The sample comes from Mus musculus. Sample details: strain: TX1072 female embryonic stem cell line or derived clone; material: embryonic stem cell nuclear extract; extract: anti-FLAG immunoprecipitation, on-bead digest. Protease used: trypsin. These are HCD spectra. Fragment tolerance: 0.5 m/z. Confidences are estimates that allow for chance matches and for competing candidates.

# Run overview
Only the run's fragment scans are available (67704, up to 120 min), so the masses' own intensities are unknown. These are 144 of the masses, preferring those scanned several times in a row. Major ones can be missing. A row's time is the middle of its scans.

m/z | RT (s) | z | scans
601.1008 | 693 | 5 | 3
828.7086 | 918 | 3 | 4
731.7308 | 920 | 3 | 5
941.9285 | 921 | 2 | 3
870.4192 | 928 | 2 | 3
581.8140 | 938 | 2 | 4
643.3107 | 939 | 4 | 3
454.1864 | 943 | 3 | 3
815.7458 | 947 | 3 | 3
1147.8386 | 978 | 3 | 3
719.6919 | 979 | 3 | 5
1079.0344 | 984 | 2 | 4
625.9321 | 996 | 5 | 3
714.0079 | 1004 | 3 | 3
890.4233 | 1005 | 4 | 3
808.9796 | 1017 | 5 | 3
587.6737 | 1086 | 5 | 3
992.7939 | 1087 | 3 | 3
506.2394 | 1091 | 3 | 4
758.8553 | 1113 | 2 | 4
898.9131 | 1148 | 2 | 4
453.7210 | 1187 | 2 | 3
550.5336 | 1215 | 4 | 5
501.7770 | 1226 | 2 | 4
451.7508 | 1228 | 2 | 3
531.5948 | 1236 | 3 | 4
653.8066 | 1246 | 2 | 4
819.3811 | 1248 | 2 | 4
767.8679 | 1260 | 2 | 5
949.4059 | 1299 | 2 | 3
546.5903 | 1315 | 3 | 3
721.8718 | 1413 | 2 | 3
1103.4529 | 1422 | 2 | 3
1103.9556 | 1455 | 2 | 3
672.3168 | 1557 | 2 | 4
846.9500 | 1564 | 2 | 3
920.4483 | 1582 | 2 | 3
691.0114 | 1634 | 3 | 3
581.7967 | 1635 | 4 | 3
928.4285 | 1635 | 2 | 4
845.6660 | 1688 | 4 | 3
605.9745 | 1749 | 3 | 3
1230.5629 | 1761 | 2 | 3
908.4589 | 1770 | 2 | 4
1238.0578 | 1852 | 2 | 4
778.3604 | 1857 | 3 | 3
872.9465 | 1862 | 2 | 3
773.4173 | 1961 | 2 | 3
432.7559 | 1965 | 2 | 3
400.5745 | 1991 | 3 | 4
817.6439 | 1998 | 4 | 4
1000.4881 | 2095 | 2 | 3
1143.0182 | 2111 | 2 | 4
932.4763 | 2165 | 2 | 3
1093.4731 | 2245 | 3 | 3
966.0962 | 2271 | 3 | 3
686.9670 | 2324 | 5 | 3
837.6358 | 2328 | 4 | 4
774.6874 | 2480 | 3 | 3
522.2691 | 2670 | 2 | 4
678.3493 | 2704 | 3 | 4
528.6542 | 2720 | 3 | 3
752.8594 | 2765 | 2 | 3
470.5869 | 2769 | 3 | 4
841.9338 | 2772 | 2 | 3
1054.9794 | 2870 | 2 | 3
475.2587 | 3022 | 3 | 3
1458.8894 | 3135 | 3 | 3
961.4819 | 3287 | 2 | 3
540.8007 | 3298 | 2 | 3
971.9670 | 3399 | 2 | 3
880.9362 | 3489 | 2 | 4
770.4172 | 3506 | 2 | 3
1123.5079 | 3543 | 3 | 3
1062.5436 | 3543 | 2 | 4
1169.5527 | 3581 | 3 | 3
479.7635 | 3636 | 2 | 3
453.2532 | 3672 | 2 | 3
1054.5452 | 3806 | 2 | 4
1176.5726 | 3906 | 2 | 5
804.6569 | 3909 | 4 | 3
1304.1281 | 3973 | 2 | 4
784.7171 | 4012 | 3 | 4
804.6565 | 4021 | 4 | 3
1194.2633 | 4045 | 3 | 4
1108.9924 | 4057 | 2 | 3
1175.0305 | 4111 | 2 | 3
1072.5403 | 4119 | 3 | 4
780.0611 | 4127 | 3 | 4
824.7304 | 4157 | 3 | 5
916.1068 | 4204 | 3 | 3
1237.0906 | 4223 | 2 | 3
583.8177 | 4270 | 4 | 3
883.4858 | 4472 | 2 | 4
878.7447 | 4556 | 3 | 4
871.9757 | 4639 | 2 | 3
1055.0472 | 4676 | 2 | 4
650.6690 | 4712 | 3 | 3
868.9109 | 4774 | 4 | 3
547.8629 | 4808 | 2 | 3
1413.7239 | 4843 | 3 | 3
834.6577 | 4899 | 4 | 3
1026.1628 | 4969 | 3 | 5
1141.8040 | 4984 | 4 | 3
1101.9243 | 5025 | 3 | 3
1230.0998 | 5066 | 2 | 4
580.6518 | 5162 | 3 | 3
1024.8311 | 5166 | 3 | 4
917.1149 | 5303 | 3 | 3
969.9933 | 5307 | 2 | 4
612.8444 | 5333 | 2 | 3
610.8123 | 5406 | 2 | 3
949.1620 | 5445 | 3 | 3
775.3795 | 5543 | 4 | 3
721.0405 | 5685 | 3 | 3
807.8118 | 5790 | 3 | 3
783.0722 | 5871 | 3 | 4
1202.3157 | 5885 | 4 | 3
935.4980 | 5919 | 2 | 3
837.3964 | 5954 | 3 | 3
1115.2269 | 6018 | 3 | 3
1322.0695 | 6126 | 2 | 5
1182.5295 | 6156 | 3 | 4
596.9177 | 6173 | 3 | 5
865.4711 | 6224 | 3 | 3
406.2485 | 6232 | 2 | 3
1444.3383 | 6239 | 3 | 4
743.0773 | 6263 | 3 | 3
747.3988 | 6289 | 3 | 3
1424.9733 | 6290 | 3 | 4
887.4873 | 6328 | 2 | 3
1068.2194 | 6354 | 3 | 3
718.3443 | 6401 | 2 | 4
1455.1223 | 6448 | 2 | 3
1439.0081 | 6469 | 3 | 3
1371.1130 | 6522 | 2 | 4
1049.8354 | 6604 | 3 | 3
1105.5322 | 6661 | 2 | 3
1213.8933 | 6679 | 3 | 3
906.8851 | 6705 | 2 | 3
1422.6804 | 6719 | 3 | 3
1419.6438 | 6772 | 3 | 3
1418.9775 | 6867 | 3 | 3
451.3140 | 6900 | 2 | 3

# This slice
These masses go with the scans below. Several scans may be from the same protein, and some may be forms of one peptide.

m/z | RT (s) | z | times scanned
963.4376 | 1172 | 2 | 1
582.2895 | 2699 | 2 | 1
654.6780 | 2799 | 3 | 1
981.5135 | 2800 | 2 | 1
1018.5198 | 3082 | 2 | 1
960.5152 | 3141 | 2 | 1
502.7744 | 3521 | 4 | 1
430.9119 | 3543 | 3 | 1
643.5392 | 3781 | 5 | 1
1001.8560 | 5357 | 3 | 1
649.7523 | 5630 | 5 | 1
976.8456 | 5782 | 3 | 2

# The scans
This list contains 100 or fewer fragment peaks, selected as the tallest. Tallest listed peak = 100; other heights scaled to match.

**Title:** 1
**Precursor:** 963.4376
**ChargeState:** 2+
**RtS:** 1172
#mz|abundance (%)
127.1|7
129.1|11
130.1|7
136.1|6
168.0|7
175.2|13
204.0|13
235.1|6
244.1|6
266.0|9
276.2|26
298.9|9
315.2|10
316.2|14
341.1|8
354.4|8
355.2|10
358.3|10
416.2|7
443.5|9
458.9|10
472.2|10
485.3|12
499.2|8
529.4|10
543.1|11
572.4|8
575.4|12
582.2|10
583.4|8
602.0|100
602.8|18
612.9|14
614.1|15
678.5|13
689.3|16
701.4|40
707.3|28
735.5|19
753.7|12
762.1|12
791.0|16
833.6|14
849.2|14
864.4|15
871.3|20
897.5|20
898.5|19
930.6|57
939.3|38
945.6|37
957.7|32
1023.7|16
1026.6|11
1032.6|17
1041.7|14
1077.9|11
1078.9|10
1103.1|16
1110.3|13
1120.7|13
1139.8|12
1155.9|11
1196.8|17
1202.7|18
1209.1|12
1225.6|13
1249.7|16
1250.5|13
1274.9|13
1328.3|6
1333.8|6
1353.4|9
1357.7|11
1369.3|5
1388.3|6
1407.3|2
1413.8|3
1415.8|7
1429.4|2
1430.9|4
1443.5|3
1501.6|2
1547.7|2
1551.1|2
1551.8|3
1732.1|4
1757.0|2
Candidate: no peptide assigned

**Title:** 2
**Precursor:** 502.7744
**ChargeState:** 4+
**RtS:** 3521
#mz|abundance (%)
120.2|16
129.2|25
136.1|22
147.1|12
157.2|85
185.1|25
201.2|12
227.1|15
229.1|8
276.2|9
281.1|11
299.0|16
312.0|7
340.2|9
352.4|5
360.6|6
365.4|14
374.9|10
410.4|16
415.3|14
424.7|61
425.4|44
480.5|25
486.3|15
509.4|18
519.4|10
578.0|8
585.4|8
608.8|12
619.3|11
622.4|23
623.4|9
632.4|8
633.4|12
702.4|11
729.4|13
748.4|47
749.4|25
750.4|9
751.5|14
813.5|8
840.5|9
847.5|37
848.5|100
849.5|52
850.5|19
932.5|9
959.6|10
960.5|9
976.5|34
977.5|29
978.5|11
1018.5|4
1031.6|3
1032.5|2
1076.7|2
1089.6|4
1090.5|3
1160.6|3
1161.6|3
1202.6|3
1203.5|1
Candidate: ALYDRLAEVEPELSFKK (prob. 99%)
Source protein: Disks large homolog 5 (Dlg5, E9Q9R9)
Fragment annotation: imm. F 120.2, y1-H2O+ 129.2, imm. Y 136.1, y1+ 147.1, a2+ 157.2, b2+ 185.1, y5++ 312.0, y7++ 424.7, y8-H2O++ 480.5, y4+ 509.4, y15+++ 608.8, b5+ 619.3, y5+ 622.4, y5+ 13C 623.4, y6+ 751.5, y7+ 848.5, y7+ 13C 849.5, b8+ 932.5, y8-H2O+ 959.6, b9+ 1031.6, b9+ 13C 1032.5, y9+ 1076.7, b10+ 1160.6, b10+ 13C 1161.6

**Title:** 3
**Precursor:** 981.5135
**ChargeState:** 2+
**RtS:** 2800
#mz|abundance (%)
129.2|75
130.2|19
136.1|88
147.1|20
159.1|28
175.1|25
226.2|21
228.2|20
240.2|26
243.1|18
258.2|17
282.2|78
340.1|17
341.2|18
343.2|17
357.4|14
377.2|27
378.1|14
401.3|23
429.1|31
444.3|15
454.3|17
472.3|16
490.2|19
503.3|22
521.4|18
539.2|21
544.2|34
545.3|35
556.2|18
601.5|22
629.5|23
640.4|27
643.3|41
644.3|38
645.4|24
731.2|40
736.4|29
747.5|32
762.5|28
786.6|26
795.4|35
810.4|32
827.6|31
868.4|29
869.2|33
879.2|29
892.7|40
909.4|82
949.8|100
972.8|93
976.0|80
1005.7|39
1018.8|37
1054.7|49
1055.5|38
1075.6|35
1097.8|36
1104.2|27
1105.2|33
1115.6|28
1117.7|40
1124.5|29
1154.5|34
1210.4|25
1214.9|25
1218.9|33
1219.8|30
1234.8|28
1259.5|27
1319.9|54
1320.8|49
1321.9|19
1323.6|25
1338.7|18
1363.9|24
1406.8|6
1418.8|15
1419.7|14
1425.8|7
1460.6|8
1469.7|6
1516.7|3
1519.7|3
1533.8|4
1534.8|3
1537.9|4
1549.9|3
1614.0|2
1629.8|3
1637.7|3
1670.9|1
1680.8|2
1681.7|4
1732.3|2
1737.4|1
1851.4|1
Candidate: SGHFDVTTVASIKEITEK (prob. 99%)
Source protein: Disks large homolog 5 (Dlg5, E9Q9R9)
Fragment annotation: y1-H2O+ 129.2, y1+ 147.1, y2-H2O+ 258.2, b3+ 282.2, y3+ 377.2, a4+ 401.3, b4+ 429.1, y4-H2O+ 472.3, y4+ 490.2, b5+ 544.2, b6+ 643.3, y6+ 747.5, b8-H2O+ 827.6, y16++ 909.4, precursor-H2O++ 972.8, y9+ 1018.8, y10+ 1117.7, y11+ 1218.9, y11+ 13C 1219.8, y12+ 1319.9, y12+ 13C 1320.8, y13+ 1418.8, y13+ 13C 1419.7, y14-NH3+ 1516.7, y14+ 1533.8, y14+ 13C 1534.8, y15+ 1680.8

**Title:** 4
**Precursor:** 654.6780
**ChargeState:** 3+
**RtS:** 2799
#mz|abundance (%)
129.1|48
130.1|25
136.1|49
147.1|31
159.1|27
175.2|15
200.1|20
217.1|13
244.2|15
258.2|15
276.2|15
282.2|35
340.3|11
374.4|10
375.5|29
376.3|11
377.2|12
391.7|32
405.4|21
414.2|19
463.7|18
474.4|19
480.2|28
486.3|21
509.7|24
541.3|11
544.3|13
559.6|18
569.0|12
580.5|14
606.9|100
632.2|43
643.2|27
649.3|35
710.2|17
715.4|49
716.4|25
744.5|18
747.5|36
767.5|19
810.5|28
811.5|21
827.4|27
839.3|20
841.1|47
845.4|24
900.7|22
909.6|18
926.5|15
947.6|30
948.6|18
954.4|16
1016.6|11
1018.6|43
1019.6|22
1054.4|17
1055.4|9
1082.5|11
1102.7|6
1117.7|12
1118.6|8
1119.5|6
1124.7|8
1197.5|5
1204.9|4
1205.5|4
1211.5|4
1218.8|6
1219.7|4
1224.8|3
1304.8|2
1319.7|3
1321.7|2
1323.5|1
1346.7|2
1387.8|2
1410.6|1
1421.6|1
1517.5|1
Same neutral mass as scan 3, in a different charge state and at about the same time. Recurring here: that scan's y1+, y3+, y6+, y9+, y10+, y11+, y12+ and y16++.
Candidate: SGHFDVTTVASIKEITEK (prob. 99%)
Source protein: Disks large homolog 5 (Dlg5, E9Q9R9)
Fragment annotation: y1-H2O+ 129.1, y1+ 147.1, y2-H2O+ 258.2, y2+ 276.2, b3+ 282.2, y9+++ 340.3, y6++ 374.4, y3+ 377.2, b9-H2O++ 463.7, y8++ 474.4, y9++ 509.7, b5+ 544.3, y10++ 559.6, y16+++ 606.9, b6+ 643.2, y13++ 710.2, b7+ 744.5, y6+ 747.5, y14++ 767.5, b8-H2O+ 827.4, y15++ 841.1, b8+ 845.4, y16-H2O++ 900.7, y16++ 909.6, b9-H2O+ 926.5, y8+ 947.6, y8+ 13C 948.6, y9+ 1018.6, y9+ 13C 1019.6, b11+ 1102.7, y10+ 1117.7, y10+ 13C 1118.6, b12-H2O+ 1197.5, y11+ 1218.8, y11+ 13C 1219.7, y12+ 1319.7

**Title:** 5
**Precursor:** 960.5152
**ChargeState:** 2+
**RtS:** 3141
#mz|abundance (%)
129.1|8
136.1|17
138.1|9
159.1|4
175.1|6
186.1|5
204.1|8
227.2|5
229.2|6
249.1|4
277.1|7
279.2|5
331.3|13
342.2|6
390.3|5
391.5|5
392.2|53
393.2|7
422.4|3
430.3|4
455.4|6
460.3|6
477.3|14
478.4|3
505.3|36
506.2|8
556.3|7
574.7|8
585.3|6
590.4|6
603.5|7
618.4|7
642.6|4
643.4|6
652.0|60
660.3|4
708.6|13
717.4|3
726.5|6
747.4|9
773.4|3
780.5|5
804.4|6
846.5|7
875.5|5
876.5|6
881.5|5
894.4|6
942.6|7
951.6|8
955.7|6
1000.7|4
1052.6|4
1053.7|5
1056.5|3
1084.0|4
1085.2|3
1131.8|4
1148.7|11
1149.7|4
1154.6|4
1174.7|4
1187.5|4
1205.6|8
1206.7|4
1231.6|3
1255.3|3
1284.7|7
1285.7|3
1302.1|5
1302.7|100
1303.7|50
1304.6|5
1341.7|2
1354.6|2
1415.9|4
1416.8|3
Candidate: IDYLLPGPGLTHSPQPSK (prob. 99%)
Source protein: Disks large homolog 5 (Dlg5, E9Q9R9)
Fragment annotation: y1-H2O+ 129.1, imm. Y 136.1, b2+ 229.2, y3+ 331.3, b3+ 392.2, b3+ 13C 393.2, a4+ 477.3, b4+ 505.3, b4+ 13C 506.2, y5+ 556.3, y11++ 574.7, a5+ 590.4, b5+ 618.4, y6+ 643.4, y13++ 652.0, y14++ 708.6, y7+ 780.5, y16++ 846.5, y8+ 881.5, precursor-H2O++ 951.6, y11+ 1148.7, y11+ 13C 1149.7, y12+ 1205.6, y12+ 13C 1206.7, y13-H2O+ 1284.7, y13+ 1302.7, y13+ 13C 1303.7, y14+ 1415.9, y14+ 13C 1416.8

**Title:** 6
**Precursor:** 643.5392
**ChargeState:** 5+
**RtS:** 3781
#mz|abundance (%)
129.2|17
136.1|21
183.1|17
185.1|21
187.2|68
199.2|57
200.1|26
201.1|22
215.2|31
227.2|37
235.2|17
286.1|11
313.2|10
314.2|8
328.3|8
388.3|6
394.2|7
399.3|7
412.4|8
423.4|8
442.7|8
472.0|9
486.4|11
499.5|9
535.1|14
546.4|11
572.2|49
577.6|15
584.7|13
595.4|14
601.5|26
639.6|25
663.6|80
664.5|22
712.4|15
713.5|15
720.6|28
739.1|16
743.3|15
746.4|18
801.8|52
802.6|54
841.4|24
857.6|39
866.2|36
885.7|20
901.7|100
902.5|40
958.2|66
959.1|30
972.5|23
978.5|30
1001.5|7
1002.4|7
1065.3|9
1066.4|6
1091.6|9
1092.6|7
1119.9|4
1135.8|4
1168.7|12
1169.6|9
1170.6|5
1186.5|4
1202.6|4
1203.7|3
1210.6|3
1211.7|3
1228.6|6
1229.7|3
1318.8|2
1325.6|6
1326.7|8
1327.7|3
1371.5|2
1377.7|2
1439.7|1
Candidate: LIIGQQCDTITILAQYNPHIHQLNSHSR (prob. 99%)
Source protein: Disks large homolog 5 (Dlg5, E9Q9R9)
Fragment annotation: imm. Y 136.1, a2+ 199.2, b2+ 227.2, y3+ 399.3, y4+ 486.4, y9++ 546.4, y15+++ 601.5, y11++ 663.6, y6+ 713.5, y12++ 720.6, y13++ 801.8, y7+ 841.4, y14++ 866.2, y15++ 901.7, y16++ 958.2, b9+ 972.5, y8+ 978.5, y18++ 1065.3, y9+ 1091.6, y9+ 13C 1092.6, b11-H2O+ 1168.7, b11-H2O+ 13C 1169.6, b11+ 1186.5, y10-H2O+ 1210.6, y10-H2O+ 13C 1211.7, y10+ 1228.6, y11+ 1325.6, y12+ 1439.7

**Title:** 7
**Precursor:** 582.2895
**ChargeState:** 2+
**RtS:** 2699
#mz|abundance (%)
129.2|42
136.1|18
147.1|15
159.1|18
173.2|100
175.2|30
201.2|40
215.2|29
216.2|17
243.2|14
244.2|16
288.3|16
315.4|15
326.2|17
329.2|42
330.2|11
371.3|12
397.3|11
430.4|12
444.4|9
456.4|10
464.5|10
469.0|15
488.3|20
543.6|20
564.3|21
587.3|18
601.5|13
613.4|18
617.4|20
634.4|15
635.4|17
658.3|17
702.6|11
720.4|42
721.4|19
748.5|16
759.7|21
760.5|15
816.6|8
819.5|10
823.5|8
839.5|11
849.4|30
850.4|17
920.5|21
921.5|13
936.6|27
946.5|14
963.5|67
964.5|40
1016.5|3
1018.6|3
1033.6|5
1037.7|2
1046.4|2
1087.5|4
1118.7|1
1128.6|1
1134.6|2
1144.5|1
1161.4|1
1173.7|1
Candidate: SLNECESLLR (prob. 99%)
Source protein: Disks large homolog 5 (Dlg5, E9Q9R9)
Fragment annotation: a2+ 173.2, y1+ 175.2, b2+ 201.2, y2+ 288.3, b4+ 444.4, y4+ 488.3, y5+ 617.4, b6-H2O+ 658.3, y6+ 720.4, y6+ 13C 721.4, y7+ 849.4, y7+ 13C 850.4, y8-NH3+ 946.5, y8+ 963.5, y8+ 13C 964.5

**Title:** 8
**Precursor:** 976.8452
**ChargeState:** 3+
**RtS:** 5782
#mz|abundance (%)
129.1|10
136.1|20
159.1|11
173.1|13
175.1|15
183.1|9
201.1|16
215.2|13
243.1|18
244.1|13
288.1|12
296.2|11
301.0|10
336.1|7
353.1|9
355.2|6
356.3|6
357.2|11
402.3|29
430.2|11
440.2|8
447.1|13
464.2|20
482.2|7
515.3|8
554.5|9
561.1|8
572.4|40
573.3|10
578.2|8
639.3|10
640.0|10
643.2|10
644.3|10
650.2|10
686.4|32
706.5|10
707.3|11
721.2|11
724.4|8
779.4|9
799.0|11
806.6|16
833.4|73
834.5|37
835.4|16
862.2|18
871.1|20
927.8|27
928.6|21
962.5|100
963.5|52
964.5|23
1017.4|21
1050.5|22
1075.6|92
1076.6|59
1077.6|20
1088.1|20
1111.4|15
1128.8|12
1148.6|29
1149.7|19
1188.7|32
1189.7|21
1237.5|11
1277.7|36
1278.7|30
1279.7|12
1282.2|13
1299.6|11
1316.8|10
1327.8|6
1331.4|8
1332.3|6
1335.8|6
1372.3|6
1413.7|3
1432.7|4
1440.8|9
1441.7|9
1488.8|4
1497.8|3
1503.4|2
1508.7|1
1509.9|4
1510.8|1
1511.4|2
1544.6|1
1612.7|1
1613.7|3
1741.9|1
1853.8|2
Candidate: VTLGSIAHQAGLEYGDQLLEFNGINLR (prob. 99%)
Source protein: Disks large homolog 5 (Dlg5, E9Q9R9)
Fragment annotation: imm. Y 136.1, a2+ 173.1, y1+ 175.1, b2-H2O+ 183.1, b2+ 201.1, y2+ 288.1, b3-H2O+ 296.2, y3+ 402.3, a5+ 430.2, b5-H2O+ 440.2, y4+ 515.3, y5+ 572.4, y5+ 13C 573.3, b13++ 639.3, y6+ 686.4, b14++ 721.2, b8+ 779.4, y7+ 833.4, y7+ 13C 834.5, b17-H2O++ 862.2, b17++ 871.1, b18++ 927.8, y8+ 962.5, y8+ 13C 963.5, y9+ 1075.6, y9+ 13C 1076.6, b12+ 1148.6, b12+ 13C 1149.7, y10+ 1188.7, y10+ 13C 1189.7, b13+ 1277.7, b13+ 13C 1278.7, y11+ 1316.8, y12-H2O+ 1413.7, b14+ 1440.8, b14+ 13C 1441.7, y13+ 1488.8, b15+ 1497.8

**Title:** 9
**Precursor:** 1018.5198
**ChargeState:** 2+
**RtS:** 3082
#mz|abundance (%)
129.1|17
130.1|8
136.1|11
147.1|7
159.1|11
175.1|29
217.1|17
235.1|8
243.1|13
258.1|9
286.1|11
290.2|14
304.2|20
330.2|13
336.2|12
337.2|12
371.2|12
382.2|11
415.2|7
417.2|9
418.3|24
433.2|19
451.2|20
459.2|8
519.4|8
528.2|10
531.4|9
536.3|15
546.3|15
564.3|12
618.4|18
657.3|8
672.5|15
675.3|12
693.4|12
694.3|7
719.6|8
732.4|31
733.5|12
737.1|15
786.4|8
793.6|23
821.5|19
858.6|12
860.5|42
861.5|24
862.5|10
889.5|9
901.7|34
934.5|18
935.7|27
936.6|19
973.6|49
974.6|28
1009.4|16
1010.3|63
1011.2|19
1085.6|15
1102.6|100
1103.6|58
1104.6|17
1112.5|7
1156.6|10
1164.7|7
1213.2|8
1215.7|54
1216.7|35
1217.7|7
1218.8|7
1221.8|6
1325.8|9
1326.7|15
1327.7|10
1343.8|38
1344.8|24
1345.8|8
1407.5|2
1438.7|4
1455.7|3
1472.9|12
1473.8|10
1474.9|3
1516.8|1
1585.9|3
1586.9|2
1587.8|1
Candidate: FSSELEQIELQNSIKDR (prob. 99%)
Source protein: Translation machinery-associated protein 16 (Tma16, Q9CR02)
Fragment annotation: y1+ 175.1, b2-H2O+ 217.1, b2+ 235.1, y2+ 290.2, b3-H2O+ 304.2, y3+ 418.3, b4-H2O+ 433.2, b4+ 451.2, y4+ 531.4, a5+ 536.3, b5-H2O+ 546.3, b5+ 564.3, y5+ 618.4, y11++ 672.5, b6-H2O+ 675.3, b6+ 693.4, y6+ 732.4, y6+ 13C 733.5, y12++ 737.1, y13++ 793.6, b7+ 821.5, y7+ 860.5, y7+ 13C 861.5, y15++ 901.7, b8+ 934.5, y8+ 973.6, y8+ 13C 974.6, precursor-H2O++ 1009.4, y9-NH3+ 1085.6, y9+ 1102.6, y9+ 13C 1103.6, y10+ 1215.7, y10+ 13C 1216.7, y11-NH3+ 1326.7, y11-NH3+ 13C 1327.7, y11+ 1343.8, y11+ 13C 1344.8, y12-NH3+ 1455.7, y12+ 1472.9, y12+ 13C 1473.8, y13+ 1585.9, y13+ 13C 1586.9

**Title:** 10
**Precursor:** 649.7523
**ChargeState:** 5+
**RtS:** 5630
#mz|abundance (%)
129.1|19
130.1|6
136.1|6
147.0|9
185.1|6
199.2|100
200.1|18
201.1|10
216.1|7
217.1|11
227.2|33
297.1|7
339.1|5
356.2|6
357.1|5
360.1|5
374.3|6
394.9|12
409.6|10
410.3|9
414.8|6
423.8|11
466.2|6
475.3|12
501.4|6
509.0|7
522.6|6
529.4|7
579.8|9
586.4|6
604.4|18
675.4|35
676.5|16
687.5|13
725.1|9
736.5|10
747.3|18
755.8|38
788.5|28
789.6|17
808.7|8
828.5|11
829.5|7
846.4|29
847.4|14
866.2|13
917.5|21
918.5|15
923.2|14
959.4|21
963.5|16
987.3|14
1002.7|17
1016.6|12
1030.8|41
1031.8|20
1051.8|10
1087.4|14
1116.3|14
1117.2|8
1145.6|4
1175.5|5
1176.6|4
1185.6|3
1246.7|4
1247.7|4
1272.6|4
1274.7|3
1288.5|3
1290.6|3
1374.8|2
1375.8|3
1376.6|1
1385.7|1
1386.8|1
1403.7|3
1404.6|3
Candidate: LIMSERDQVISELDKLQTEVELAESKLK (prob. 99%)
Source protein: Disks large homolog 5 (Dlg5, E9Q9R9)
Fragment annotation: y1-H2O+ 129.1, y1+ 147.0, a2+ 199.2, b2+ 227.2, y7++ 394.9, y4+ 475.3, y9++ 509.0, y5-H2O+ 586.4, y5+ 604.4, y6+ 675.4, y6+ 13C 676.5, y18+++ 687.5, y19+++ 725.1, y7+ 788.5, y7+ 13C 789.6, y14++ 808.7, b7-NH3+ 828.5, b7-NH3+ 13C 829.5, y15++ 866.2, y8+ 917.5, y8+ 13C 918.5, y25+++ 963.5, y17++ 987.3, y9+ 1016.6, y18++ 1030.8, y19++ 1087.4, y10+ 1145.6, b10+ 1185.6, y11+ 1246.7, b11+ 1272.6, y12+ 1374.8

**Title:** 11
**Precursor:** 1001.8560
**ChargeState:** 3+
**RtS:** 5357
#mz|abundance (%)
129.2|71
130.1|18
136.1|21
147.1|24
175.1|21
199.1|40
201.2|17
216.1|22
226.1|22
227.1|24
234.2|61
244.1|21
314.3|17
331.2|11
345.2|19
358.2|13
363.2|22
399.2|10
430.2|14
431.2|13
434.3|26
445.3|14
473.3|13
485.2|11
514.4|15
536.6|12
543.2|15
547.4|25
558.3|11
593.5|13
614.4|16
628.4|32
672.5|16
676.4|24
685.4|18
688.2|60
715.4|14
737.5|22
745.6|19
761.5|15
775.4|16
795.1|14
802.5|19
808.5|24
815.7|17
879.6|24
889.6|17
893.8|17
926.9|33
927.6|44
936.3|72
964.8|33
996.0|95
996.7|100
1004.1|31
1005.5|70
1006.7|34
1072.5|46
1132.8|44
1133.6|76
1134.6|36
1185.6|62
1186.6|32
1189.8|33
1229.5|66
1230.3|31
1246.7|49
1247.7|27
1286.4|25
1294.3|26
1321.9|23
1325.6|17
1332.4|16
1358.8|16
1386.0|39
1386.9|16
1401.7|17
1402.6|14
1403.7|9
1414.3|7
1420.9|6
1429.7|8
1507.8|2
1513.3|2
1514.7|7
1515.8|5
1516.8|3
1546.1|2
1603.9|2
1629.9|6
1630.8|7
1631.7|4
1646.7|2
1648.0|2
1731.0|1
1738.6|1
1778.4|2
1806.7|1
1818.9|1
Against scan 10, the neutral mass is about 241.18 Da lighter. Shared peaks include that scan's b2+, b10+ and y1+. Moved by the same mass: that scan's y4+ to 234.2 (y2+ here), y5+ to 363.2 (y3+ here), y6+ to 434.3 (y4+ here), y7+ to 547.4 (y5+ here), y8+ to 676.4 (y6+ here).
Candidate: LIMSERDQVISELDKLQTEVELAESK (prob. 99%)
Source protein: Disks large homolog 5 (Dlg5, E9Q9R9)
Fragment annotation: y1-H2O+ 129.2, y1+ 147.1, a2+ 199.1, y2-H2O+ 216.1, b2+ 227.1, y2+ 234.2, y3-H2O+ 345.2, b3+ 358.2, y3+ 363.2, y4+ 434.3, b4+ 445.3, y5+ 547.4, b10++ 593.5, y6+ 676.4, y12++ 688.2, y13++ 745.6, y7+ 775.4, b14++ 815.7, b15++ 879.6, y24+++ or b16-H2O++ 926.9, b16++ 936.3, precursor-H2O+++ 996.0, y9+ 1005.5, y9+ 13C 1006.7, b9+ 1072.5, y10+ 1133.6, y10+ 13C 1134.6, b10+ 1185.6, b10+ 13C 1186.6, b21++ 1229.5, y11+ 1246.7, y11+ 13C 1247.7, b24++ 1386.0, b12+ 1401.7, b12+ 13C 1402.6, b25++ 1429.7, b13+ 1514.7, b13+ 13C 1515.8, b14+ 1629.9, b14+ 13C 1630.8, y16+ 1818.9

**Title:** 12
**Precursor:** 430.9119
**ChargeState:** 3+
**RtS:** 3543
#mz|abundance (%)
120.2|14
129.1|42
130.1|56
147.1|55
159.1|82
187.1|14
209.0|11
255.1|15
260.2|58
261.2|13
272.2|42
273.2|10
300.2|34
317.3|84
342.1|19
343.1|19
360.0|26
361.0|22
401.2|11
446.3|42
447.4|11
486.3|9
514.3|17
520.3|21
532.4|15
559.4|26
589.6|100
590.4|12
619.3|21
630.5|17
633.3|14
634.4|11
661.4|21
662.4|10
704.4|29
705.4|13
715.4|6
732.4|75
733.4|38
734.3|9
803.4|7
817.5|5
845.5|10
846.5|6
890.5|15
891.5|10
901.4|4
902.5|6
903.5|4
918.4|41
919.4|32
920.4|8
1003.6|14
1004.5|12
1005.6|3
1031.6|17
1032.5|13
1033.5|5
Candidate: IDREFALWLK (prob. 90%) or KMGKESIAWLK (prob. 5%)
More than one peptide fits the precursor and some of the fragments.
Fragment annotation (top candidate): imm. F 120.2, y1-H2O+ 129.1, y1+ 147.1, imm. W 159.1, y2+ 260.2, y3+ 446.3, y3+ 13C 447.4, a4+ 486.3, b4+ 514.3, y4+ 559.4, y9++ 589.6, y5+ 630.5, b5+ 661.4, b5+ 13C 662.4, b6-NH3+ 715.4, b6+ 732.4, b6+ 13C 733.4, a7+ 817.5, b7+ 845.5, b7+ 13C 846.5, b8+ 1031.6, b8+ 13C 1032.5

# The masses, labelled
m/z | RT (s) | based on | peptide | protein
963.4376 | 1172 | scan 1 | unknown | -
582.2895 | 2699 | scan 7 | SLNECESLLR | Dlg5
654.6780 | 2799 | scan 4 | SGHFDVTTVASIKEITEK | Dlg5
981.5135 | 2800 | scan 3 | SGHFDVTTVASIKEITEK | Dlg5
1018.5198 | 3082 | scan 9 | FSSELEQIELQNSIKDR | Tma16
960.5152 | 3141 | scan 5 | IDYLLPGPGLTHSPQPSK | Dlg5
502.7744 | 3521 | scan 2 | ALYDRLAEVEPELSFKK | Dlg5
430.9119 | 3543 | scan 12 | IDREFALWLK | -
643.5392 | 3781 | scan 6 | LIIGQQCDTITILAQYNPHIHQLNSHSR | Dlg5
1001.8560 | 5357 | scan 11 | LIMSERDQVISELDKLQTEVELAESK | Dlg5
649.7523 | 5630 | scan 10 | LIMSERDQVISELDKLQTEVELAESKLK | Dlg5
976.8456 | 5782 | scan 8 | VTLGSIAHQAGLEYGDQLLEFNGINLR | Dlg5

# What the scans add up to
- Scans 2, 3, 4, 5, 6, 7, 8, 10 and 11: 8 peptides of Disks large homolog 5 (Dlg5, E9Q9R9). These scans cover residues 434-461, 773-782, 988-1005, 1377-1403, 1412-1439, 1603-1619 and 1797-1814 of its 1921 residues.